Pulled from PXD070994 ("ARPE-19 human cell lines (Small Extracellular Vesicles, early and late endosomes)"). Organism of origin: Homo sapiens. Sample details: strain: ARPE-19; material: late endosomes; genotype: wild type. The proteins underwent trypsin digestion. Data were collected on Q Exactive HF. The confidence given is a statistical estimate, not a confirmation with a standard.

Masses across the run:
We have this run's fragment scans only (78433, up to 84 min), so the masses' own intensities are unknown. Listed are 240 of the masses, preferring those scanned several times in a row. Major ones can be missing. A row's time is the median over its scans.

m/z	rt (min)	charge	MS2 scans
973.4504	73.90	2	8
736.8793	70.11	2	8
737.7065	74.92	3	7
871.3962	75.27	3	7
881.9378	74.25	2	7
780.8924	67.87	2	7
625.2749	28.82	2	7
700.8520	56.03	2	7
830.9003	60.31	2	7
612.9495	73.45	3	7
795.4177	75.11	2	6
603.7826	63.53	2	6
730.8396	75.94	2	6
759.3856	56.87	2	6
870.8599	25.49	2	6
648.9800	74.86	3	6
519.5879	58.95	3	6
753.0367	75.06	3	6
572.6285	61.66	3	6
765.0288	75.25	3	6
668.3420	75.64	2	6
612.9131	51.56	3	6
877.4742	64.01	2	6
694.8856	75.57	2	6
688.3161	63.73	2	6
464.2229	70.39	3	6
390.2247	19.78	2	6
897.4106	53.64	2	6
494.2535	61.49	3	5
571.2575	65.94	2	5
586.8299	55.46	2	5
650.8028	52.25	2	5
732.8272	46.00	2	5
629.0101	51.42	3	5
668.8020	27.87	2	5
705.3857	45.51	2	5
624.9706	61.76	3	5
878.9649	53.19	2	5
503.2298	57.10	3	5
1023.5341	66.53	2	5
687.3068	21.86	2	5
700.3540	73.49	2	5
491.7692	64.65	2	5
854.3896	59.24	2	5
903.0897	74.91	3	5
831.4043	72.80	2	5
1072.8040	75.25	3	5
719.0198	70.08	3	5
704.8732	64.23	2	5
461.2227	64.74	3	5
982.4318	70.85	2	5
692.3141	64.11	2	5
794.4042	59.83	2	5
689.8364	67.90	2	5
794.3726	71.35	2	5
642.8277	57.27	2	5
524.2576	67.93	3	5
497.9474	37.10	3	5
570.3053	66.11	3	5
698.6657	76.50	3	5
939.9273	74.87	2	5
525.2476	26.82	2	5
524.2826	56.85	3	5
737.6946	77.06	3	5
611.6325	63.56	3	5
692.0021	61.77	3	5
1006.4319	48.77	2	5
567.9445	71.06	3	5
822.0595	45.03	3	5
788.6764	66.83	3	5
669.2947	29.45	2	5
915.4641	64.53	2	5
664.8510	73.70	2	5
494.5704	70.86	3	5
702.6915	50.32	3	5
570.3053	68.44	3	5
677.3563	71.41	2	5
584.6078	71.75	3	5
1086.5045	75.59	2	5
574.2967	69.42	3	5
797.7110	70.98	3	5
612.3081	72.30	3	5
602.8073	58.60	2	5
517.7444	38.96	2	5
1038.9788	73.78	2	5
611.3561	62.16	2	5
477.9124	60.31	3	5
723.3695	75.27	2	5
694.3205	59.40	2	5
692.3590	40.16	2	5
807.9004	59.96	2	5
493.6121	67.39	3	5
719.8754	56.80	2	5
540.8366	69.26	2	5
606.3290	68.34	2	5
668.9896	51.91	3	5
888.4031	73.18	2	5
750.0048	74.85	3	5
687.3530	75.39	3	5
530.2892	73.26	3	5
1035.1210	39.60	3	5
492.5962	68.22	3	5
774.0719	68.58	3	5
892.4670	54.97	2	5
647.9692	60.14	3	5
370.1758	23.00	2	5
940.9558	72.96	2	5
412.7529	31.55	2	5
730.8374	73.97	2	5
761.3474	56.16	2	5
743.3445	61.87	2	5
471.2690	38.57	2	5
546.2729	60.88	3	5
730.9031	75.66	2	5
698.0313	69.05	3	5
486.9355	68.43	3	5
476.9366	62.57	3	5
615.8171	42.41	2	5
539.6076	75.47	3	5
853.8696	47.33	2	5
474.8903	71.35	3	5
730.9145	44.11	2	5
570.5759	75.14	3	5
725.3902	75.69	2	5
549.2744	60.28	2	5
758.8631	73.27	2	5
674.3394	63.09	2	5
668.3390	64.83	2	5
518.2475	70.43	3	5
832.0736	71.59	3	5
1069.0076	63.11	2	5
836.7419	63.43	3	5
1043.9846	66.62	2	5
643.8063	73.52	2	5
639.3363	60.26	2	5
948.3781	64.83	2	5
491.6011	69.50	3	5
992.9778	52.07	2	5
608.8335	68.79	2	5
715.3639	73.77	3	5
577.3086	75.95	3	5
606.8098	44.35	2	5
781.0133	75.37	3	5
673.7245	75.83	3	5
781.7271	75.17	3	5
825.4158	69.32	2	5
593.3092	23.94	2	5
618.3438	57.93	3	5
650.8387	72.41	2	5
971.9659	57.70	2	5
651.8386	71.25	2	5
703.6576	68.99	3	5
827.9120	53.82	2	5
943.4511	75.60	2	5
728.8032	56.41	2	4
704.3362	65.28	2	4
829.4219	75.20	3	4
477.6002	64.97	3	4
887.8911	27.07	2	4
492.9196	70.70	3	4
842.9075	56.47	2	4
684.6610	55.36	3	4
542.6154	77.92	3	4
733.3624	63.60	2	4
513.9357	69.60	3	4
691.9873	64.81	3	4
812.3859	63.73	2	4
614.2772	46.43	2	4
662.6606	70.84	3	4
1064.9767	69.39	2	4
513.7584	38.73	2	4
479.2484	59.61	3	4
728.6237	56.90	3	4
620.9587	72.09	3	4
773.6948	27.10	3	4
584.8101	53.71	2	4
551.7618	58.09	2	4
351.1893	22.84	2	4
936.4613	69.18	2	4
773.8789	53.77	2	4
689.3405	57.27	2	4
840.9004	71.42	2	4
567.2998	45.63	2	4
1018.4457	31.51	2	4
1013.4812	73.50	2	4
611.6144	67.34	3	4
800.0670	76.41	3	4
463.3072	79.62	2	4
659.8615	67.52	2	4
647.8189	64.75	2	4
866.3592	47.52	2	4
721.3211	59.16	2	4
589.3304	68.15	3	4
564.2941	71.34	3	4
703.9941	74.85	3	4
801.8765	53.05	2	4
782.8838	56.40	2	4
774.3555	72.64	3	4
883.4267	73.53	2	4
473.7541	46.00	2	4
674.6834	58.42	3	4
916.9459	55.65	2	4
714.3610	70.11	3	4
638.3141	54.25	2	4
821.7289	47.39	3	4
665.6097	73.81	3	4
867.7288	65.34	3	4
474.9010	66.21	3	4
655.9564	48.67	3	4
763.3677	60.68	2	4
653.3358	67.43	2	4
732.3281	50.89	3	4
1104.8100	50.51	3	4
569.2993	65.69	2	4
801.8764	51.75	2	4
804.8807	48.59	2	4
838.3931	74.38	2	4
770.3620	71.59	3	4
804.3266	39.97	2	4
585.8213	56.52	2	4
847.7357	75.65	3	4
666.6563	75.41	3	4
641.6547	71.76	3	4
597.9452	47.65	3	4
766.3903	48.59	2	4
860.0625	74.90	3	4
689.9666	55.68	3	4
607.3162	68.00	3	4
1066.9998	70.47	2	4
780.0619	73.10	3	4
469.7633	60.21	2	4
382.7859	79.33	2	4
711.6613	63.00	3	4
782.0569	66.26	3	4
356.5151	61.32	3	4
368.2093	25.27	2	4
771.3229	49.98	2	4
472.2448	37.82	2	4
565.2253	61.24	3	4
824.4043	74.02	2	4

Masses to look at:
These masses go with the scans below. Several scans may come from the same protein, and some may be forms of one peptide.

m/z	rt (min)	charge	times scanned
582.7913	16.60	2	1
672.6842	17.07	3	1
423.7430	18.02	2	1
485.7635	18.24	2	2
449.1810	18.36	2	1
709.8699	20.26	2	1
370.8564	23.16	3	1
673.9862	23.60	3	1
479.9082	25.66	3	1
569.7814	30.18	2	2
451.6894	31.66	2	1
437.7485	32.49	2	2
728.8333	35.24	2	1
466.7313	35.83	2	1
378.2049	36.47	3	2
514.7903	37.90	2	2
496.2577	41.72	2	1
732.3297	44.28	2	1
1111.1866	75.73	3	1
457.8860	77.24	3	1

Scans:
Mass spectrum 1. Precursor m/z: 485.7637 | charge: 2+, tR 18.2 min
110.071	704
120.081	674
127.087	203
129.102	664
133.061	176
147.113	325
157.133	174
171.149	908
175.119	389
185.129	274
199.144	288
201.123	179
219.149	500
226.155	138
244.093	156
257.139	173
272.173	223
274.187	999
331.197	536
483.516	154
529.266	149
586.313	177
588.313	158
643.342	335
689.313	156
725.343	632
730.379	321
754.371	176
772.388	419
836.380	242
Proposed sequence: VVEGPGTPSK, 0.99
Protein: Dermatan-sulfate epimerase (DSE, Q9UL01)
Annotation: 147.113 = y1 | 331.197 = y3 | 586.313 = y6 | 643.342 = y7 | 772.388 = y8 | 199.144 = b2 | 129.102 = y1-H2O | 754.371 = y8-H2O | 171.149 = a2

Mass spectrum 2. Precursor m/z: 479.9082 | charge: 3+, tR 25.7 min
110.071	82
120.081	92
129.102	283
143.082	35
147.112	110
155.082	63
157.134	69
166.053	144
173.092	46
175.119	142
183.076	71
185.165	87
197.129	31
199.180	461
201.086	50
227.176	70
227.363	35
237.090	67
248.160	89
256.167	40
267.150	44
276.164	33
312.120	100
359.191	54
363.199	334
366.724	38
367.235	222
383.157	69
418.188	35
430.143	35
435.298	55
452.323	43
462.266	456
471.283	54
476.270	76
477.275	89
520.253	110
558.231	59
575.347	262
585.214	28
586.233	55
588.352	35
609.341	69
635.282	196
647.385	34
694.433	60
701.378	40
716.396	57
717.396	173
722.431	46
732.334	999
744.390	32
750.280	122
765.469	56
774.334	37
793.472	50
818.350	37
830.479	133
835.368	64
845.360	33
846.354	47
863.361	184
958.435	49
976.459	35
Proposed sequence: GN(+0.98)GPHDNGIIVSTR, 0.60 or GNGPHDN(+0.98)GIIVSTR, 0.25 or something unlisted, 0.15
The peaks do not settle the modification site.
Protein: Plexin-B2 (PLXNB2, O15031)
Annotation, assuming the first: 175.119 = y1 | 276.164 = y2 | 363.199 = y3 | 462.266 = y4 | 575.347 = y5 | 750.280 = b8 | 863.361 = b9 | 976.459 = b10 | 845.360 = b9-H2O | 958.435 = b10-H2O | 835.368 = a9 | 110.071 = imm H

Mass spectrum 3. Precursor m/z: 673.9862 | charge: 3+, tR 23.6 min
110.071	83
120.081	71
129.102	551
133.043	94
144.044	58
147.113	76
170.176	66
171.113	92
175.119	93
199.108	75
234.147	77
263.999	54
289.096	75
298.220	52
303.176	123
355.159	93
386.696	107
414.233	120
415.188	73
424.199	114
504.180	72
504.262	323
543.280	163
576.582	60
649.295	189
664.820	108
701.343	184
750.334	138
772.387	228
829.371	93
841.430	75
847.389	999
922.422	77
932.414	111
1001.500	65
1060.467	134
Proposed sequence: KAEAATEAC(+57.02)QLPTSSGDAGR, 0.90
Protein: DCN1-like protein 3 (DCUN1D3, Q8IWE4)
Annotation: 175.119 = y1 | 303.176 = y3 | 649.295 = y7 | 750.334 = y8 | 847.389 = y9 | 424.199 = y9++ | 701.343 = b7 | 772.387 = b8 | 386.696 = b8++ | 932.414 = b9 | 1060.467 = b10 | 829.371 = y9-H2O | 415.188 = y9-H2O++ | 171.113 = internal PT-CO | 199.108 = internal PT | 289.096 = internal C(+57.02)Q | 133.043 = imm C(cam)

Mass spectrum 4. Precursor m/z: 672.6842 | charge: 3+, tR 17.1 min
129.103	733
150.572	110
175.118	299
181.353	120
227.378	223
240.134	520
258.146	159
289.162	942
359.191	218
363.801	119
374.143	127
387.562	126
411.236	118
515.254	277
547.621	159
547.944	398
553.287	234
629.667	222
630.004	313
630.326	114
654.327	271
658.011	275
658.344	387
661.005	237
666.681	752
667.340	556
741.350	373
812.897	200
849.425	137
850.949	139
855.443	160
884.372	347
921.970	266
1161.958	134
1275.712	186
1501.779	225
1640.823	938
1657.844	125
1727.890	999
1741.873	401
Proposed sequence: EKTPPRPQGQRPEPENR, 0.99
Protein: E3 ubiquitin-protein ligase RNF185 (RNF185, Q96GF1)
Annotation: 175.118 = y1 | 289.162 = y2 | 515.254 = y4 | 741.350 = y6 | 654.327 = y11++ | 1657.844 = y14 | 629.667 = y16+++ | 258.146 = b2 | 359.191 = b3 | 553.287 = b5 | 1275.712 = b11 | 1501.779 = b13 | 1727.890 = b15 | 1640.823 = y14-NH3 | 1741.873 = y15-NH3 | 240.134 = b2-H2O | 855.443 = b15-H2O++ | 666.681 = precursor-H2O+++ | 630.004 = y16+++ 13C

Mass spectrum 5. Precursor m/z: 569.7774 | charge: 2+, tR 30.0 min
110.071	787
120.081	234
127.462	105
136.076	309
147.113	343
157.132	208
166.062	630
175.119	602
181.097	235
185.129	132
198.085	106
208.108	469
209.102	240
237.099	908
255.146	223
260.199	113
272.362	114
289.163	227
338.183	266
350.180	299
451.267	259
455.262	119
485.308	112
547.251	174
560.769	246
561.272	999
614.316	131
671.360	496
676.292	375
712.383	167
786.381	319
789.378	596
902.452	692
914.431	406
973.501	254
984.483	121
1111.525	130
Proposed sequence: (+27.99)-HALLEEENR, 0.90
Protein: Plexin-B2 (PLXNB2, O15031)
Annotation: 175.119 = y1 | 289.163 = y2 | 547.251 = y4 | 676.292 = y5 | 789.378 = y6 | 902.452 = y7 | 973.501 = y8 | 166.062 = b1 | 237.099 = b2 | 350.180 = b3 | 209.102 = a2 | 560.769 = precursor-H2O++ | 561.272 = precursor-NH3++ | 157.132 = internal AL-CO | 185.129 = internal AL | 110.071 = imm H

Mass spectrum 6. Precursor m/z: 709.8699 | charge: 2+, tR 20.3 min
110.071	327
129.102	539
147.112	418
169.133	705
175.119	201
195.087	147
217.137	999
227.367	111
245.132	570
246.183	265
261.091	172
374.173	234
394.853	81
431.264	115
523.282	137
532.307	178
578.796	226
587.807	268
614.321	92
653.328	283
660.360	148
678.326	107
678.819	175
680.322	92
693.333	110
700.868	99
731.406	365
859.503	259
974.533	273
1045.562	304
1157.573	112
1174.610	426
Proposed sequence: LMEADKAQTGQVK, 0.99
Protein: Multidrug resistance-associated protein 1 (ABCC1, P33527)
Annotation: 147.112 = y1 | 246.183 = y2 | 431.264 = y4 | 532.307 = y5 | 660.360 = y6 | 731.406 = y7 | 859.503 = y8 | 974.533 = y9 | 1045.562 = y10 | 523.282 = y10++ | 1174.610 = y11 | 587.807 = y11++ | 653.328 = y12++ | 245.132 = b2 | 374.173 = b3 | 129.102 = y1-H2O | 1157.573 = y11-NH3 | 578.796 = y11-H2O++ | 217.137 = a2 | 700.868 = precursor-H2O++ | 261.091 = internal ME

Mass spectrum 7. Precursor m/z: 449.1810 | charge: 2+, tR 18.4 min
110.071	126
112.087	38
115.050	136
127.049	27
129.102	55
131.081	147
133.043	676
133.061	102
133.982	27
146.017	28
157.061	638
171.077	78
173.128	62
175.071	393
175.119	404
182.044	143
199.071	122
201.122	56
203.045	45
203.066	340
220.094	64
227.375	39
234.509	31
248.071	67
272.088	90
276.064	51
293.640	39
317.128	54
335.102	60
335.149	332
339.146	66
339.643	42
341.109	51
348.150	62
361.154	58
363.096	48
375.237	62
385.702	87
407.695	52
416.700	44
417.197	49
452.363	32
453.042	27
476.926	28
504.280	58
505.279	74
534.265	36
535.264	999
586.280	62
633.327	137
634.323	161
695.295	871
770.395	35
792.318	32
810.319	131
Proposed sequence: SDC(+57.02)SLC(+57.02)R, 0.99
Protein: Plexin-B2 (PLXNB2, O15031)
Annotation: 175.119 = y1 | 335.149 = y2 | 535.264 = y4 | 695.295 = y5 | 348.150 = y5++ | 810.319 = y6 | 203.066 = b2 | 363.096 = b3 | 339.146 = y5-H2O++ | 792.318 = y6-H2O | 175.071 = a2 | 335.102 = a3 | 173.128 = internal SL-CO | 201.122 = internal SL | 248.071 = internal C(+57.02)S | 276.064 = internal DC(+57.02) | 361.154 = internal C(+57.02)SL | 112.087 = imm R-NH3 | 133.043 = imm C(cam)

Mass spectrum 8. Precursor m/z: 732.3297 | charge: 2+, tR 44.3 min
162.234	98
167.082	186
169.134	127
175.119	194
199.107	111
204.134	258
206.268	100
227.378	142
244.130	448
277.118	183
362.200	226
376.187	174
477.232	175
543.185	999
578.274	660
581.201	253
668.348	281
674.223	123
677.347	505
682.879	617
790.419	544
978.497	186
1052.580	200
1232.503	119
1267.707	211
Proposed sequence: (-17.03)-QMENGMLVTDSAGK, 0.99
Protein: Multidrug resistance-associated protein 1 (ABCC1, P33527)
Annotation: 204.134 = y2 | 362.200 = y4 | 477.232 = y5 | 578.274 = y6 | 677.347 = y7 | 790.419 = y8 | 978.497 = y10 | 543.185 = b5 | 674.223 = b6

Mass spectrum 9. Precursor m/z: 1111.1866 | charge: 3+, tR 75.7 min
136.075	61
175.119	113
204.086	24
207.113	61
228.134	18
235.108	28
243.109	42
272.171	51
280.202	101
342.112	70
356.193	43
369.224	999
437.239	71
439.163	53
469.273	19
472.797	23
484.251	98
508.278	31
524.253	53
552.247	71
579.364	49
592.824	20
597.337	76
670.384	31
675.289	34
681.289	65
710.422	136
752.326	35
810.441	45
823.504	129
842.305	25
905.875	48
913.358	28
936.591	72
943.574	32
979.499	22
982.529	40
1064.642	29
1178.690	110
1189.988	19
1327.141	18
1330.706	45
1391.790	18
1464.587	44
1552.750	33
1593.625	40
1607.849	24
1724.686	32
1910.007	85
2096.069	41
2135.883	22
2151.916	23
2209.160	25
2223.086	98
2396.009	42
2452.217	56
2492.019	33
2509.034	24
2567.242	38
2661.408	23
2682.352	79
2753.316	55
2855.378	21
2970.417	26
Proposed sequence: C(+39.99)TPPIEASQC(+57.02)HEAEMTDNVNQLLLLDPPR, 0.70 or something unlisted, 0.30
Protein: Plexin-B2 (PLXNB2, O15031), if the peptide is right
Annotation: 175.119 = y1 | 272.171 = y2 | 369.224 = y3 | 484.251 = y4 | 597.337 = y5 | 710.422 = y6 | 823.504 = y7 | 936.591 = y8 | 1064.642 = y9 | 1178.690 = y10 | 1391.790 = y12 | 342.112 = b3 | 439.163 = b4 | 552.247 = b5 | 681.289 = b6 | 752.326 = b7 | 1464.587 = b13 | 1593.625 = b14 | 1724.686 = b15 | 913.358 = b16++ | 2509.034 = b22 | 2492.019 = b22-NH3 | 524.253 = a5 | 243.109 = internal NQ | 356.193 = internal NQL | 437.239 = internal PPIE | 469.273 = internal NQLL | 508.278 = internal PPIEA

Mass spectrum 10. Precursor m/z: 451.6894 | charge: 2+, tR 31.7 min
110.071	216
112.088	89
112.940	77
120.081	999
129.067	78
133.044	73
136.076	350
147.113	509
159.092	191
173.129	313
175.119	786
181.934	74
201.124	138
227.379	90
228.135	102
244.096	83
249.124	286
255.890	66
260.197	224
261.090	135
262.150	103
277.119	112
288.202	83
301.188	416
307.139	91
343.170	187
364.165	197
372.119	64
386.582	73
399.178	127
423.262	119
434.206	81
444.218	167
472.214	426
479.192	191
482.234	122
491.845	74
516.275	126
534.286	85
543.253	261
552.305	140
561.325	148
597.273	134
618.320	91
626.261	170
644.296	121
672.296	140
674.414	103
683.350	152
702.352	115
Proposed sequence: EFFDGC(+57.02)K, 0.95
Protein: DCN1-like protein 3 (DCUN1D3, Q8IWE4)
Annotation: 147.113 = y1 | 364.165 = y3 | 479.192 = y4 | 626.261 = y5 | 277.119 = b2 | 249.124 = a2 | 120.081 = imm F | 133.044 = imm C(cam)

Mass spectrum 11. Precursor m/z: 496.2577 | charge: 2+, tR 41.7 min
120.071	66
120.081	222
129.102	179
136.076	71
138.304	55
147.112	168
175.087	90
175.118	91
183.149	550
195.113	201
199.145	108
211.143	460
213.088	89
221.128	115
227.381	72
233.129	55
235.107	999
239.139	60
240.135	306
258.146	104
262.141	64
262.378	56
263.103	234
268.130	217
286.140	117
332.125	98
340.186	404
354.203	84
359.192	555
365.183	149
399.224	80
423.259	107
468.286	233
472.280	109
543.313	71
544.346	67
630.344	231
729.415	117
Proposed sequence: DFVSALPDK, 0.99
Protein: Multidrug resistance-associated protein 1 (ABCC1, P33527)
Annotation: 147.112 = y1 | 262.141 = y2 | 359.192 = y3 | 472.280 = y4 | 543.313 = y5 | 630.344 = y6 | 729.415 = y7 | 263.103 = b2 | 129.102 = y1-H2O | 235.107 = a2 | 240.135 = internal VSA-H2O | 258.146 = internal VSA | 120.081 = imm F

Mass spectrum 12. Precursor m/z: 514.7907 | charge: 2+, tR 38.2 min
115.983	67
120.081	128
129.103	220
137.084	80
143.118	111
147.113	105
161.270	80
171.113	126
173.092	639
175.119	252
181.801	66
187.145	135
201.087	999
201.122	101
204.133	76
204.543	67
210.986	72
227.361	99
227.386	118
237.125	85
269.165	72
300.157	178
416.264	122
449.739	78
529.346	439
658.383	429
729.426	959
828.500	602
Proposed sequence: AEVAELQLR, 0.99
Protein: Dermatan-sulfate epimerase (DSE, Q9UL01)
Annotation: 175.119 = y1 | 416.264 = y3 | 529.346 = y4 | 658.383 = y5 | 729.426 = y6 | 828.500 = y7 | 201.087 = b2 | 300.157 = b3 | 173.092 = a2 | 143.118 = internal VA-CO | 171.113 = internal VA

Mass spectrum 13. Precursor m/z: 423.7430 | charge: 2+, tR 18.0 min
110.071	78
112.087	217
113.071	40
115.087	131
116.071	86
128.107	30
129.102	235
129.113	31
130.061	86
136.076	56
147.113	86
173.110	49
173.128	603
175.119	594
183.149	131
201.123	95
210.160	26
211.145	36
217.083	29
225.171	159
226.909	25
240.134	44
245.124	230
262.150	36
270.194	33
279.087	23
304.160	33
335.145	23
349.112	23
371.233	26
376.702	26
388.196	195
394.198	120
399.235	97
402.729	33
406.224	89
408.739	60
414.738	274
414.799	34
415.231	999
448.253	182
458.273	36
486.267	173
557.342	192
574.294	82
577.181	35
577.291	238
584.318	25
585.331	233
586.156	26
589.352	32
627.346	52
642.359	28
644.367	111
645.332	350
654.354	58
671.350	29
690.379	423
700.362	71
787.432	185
Proposed sequence: RLESVSR, 0.99
Protein: Multidrug resistance-associated protein 1 (ABCC1, P33527) (or a close relative)
Annotation: 175.119 = y1 | 262.150 = y2 | 448.253 = y4 | 577.291 = y5 | 690.379 = y6 | 270.194 = b2 | 399.235 = b3 | 486.267 = b4 | 585.331 = b5 | 245.124 = y2-NH3 | 654.354 = b6-H2O | 129.113 = a1 | 458.273 = a4 | 557.342 = a5 | 414.738 = precursor-H2O++ | 415.231 = precursor-NH3++ | 217.083 = internal ES | 112.087 = imm R-NH3

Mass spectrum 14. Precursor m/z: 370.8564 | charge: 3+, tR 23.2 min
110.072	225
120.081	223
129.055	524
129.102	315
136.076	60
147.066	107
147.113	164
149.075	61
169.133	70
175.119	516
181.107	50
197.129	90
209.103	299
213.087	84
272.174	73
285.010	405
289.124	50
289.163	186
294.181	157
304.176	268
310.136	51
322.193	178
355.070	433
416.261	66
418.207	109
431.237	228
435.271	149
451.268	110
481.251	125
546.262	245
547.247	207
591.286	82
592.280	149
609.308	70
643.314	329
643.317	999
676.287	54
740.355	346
Compared with scan 5, this peptide measures about 27.99 Da lighter. The peaks in common include scan 5's y1, y2, y4 and y5. Shifted by that mass: that scan's b2 to 209.103, b3 to 322.193.
Proposed sequence: HALLEEENR, 0.99
Protein: Plexin-B2 (PLXNB2, O15031)
Annotation: 175.119 = y1 | 289.163 = y2 | 418.207 = y3 | 547.247 = y4 | 676.287 = y5 | 209.103 = b2 | 322.193 = b3 | 435.271 = b4 | 304.176 = b3-H2O | 181.107 = a2 | 110.072 = imm H

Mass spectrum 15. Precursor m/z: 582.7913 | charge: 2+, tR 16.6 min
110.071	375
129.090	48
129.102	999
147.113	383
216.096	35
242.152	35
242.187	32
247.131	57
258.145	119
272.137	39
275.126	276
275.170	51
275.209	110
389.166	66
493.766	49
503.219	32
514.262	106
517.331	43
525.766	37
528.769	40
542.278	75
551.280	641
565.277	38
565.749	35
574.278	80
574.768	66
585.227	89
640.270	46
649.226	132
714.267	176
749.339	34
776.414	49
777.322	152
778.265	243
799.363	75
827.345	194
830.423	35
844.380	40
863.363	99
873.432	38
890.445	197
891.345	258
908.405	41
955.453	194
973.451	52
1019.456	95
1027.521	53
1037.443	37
Proposed sequence: HHNSTAELQK, 0.99
Protein: Multidrug resistance-associated protein 1 (ABCC1, P33527)
Annotation: 147.113 = y1 | 275.170 = y2 | 776.414 = y7 | 890.445 = y8 | 1027.521 = y9 | 514.262 = y9++ | 275.126 = b2 | 389.166 = b3 | 777.322 = b7 | 129.102 = y1-H2O | 258.145 = y2-NH3 | 873.432 = y8-NH3 | 247.131 = a2 | 574.278 = precursor-NH3++ | 110.071 = imm H
Probable co-eluting peptide: DRDM(+15.99)DELKK (2+, m/z 583.28): 272.137 = b2 | 275.209 = y2 | 517.331 = y4 | 649.226 = b5 | 778.265 = b6 | 891.345 = b7

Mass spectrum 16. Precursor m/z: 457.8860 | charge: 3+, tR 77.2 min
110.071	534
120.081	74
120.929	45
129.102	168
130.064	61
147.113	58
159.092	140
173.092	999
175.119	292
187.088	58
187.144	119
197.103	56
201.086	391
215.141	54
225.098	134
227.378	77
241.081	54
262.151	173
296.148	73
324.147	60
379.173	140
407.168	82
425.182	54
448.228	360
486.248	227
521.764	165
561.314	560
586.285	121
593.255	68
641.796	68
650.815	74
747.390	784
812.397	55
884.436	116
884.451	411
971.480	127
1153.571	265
Proposed sequence: AEEASHWLWSR, 0.99
Protein: Plexin-B2 (PLXNB2, O15031)
Annotation: 175.119 = y1 | 262.151 = y2 | 448.228 = y3 | 561.314 = y4 | 747.390 = y5 | 884.451 = y6 | 971.480 = y7 | 486.248 = y7++ | 521.764 = y8++ | 586.285 = y9++ | 650.815 = y10++ | 201.086 = b2 | 641.796 = y10-H2O++ | 173.092 = a2 | 197.103 = internal SH-CO | 225.098 = internal SH | 296.148 = internal HW-CO | 324.147 = internal HW | 110.071 = imm H | 159.092 = imm W

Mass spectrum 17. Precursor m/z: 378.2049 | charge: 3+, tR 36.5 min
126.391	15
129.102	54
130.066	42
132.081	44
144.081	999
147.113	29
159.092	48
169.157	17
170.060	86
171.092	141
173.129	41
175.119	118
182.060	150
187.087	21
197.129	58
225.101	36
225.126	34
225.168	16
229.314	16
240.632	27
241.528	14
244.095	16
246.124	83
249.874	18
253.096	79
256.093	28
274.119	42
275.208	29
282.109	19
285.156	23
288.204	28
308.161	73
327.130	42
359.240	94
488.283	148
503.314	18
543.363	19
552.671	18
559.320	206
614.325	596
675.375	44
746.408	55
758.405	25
Proposed sequence: not identified

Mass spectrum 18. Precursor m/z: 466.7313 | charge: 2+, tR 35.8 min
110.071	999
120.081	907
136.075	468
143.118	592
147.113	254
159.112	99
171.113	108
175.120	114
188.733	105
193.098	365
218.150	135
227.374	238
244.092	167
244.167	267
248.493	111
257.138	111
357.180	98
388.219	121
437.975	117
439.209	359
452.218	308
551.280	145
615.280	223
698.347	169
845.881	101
Proposed sequence: GLFYSM(+15.99)AK, 0.99
Protein: Multidrug resistance-associated protein 1 (ABCC1, P33527)
Annotation: 147.113 = y1 | 218.150 = y2 | 452.218 = y4 | 615.280 = y5 | 171.113 = b2 | 388.219 = y4-CH4SO | 551.280 = y5-CH4SO | 698.347 = y6-CH4SO | 143.118 = a2 | 120.081 = imm F | 136.075 = imm Y

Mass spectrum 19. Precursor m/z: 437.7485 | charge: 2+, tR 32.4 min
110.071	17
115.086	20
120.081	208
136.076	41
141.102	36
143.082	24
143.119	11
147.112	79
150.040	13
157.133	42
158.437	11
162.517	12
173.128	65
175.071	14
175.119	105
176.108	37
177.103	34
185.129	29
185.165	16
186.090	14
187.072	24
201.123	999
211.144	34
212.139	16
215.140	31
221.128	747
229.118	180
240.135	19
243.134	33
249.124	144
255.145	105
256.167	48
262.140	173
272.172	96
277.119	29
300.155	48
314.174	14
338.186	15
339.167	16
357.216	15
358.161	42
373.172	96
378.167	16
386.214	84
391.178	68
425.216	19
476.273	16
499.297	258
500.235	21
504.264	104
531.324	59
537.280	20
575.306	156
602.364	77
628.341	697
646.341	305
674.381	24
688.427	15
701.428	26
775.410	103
Proposed sequence: VTVADIEK, 0.95
Protein: Glutamine-rich protein 2 (QRICH2, Q9H0J4)
Annotation: 147.112 = y1 | 504.264 = y4 | 575.306 = y5 | 674.381 = y6 | 775.410 = y7 | 201.123 = b2 | 173.128 = a2 | 300.155 = internal ADI | 358.161 = internal DIE
Probable co-eluting peptide: TFEINPR (2+, m/z 438.73): 175.119 = y1 | 249.124 = b2 | 272.172 = y2 | 378.167 = b3 | 386.214 = y3 | 499.297 = y4 | 628.341 = y5

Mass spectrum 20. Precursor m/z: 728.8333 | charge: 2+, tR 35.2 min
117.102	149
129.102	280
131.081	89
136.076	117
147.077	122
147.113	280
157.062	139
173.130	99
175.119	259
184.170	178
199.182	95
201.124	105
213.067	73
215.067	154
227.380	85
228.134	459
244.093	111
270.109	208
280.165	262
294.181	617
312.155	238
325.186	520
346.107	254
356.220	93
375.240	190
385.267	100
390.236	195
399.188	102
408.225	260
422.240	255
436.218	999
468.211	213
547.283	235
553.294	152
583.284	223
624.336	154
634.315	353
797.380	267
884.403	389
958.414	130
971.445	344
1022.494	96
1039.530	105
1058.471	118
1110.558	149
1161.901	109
Proposed sequence: (-17.03)-QLSSSSSYSGDISR, 0.99
Protein: Multidrug resistance-associated protein 1 (ABCC1, P33527)
Annotation: 175.119 = y1 | 547.283 = y5 | 634.315 = y6 | 797.380 = y7 | 884.403 = y8 | 971.445 = y9 | 1058.471 = y10 | 312.155 = b3 | 399.188 = b4 | 468.211 = b5-H2O | 136.076 = imm Y

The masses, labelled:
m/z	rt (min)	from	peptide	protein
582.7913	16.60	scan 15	HHNSTAELQK	ABCC1
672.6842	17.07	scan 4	EKTPPRPQGQRPEPENR	RNF185
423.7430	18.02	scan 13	RLESVSR	ABCC1 (or a close relative)
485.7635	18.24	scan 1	VVEGPGTPSK	DSE
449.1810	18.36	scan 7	SDC(+57.02)SLC(+57.02)R	PLXNB2
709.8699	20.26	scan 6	LMEADKAQTGQVK	ABCC1
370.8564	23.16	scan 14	HALLEEENR	PLXNB2
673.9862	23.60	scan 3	KAEAATEAC(+57.02)QLPTSSGDAGR	DCUN1D3
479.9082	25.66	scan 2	GN(+0.98)GPHDNGIIVSTR (site uncertain)	PLXNB2
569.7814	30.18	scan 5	(+27.99)-HALLEEENR	PLXNB2
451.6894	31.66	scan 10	EFFDGC(+57.02)K	DCUN1D3
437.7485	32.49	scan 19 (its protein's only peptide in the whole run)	VTVADIEK	QRICH2 (rests on one peptide)
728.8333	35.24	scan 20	(-17.03)-QLSSSSSYSGDISR	ABCC1
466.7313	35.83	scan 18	GLFYSM(+15.99)AK	ABCC1
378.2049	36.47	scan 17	not assigned	-
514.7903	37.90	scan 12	AEVAELQLR	DSE
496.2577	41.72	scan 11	DFVSALPDK	ABCC1
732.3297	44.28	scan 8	(-17.03)-QMENGMLVTDSAGK	ABCC1
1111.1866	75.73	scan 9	C(+39.99)TPPIEASQC(+57.02)HEAEMTDNVNQLLLLDPPR (uncertain)	PLXNB2, if the peptide is right
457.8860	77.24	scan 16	AEEASHWLWSR	PLXNB2

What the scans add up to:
- Scans 1 and 12: 2 peptides of Dermatan-sulfate epimerase (DSE, Q9UL01). These scans cover residues 51-59 and 351-360 of its 958 residues.
- Scans 2, 5, 7, 14 and 16: 4 peptides of Plexin-B2 (PLXNB2, O15031). These scans cover residues 173-186, 504-514, 765-771 and 1579-1587 of its 1838 residues. Scan 9 may belong here too.
- Scans 3 and 10: 2 peptides of DCN1-like protein 3 (DCUN1D3, Q8IWE4). These scans cover residues 58-77 and 146-152 of its 304 residues.
- Scans 6, 8, 11, 13, 15, 18 and 20: 7 peptides of Multidrug resistance-associated protein 1 (ABCC1, P33527). These scans cover residues 895-908, 913-936, 947-959, 1142-1148, 1410-1418 and 1519-1526 of its 1531 residues. 1 of the peptides could also come from a close relative.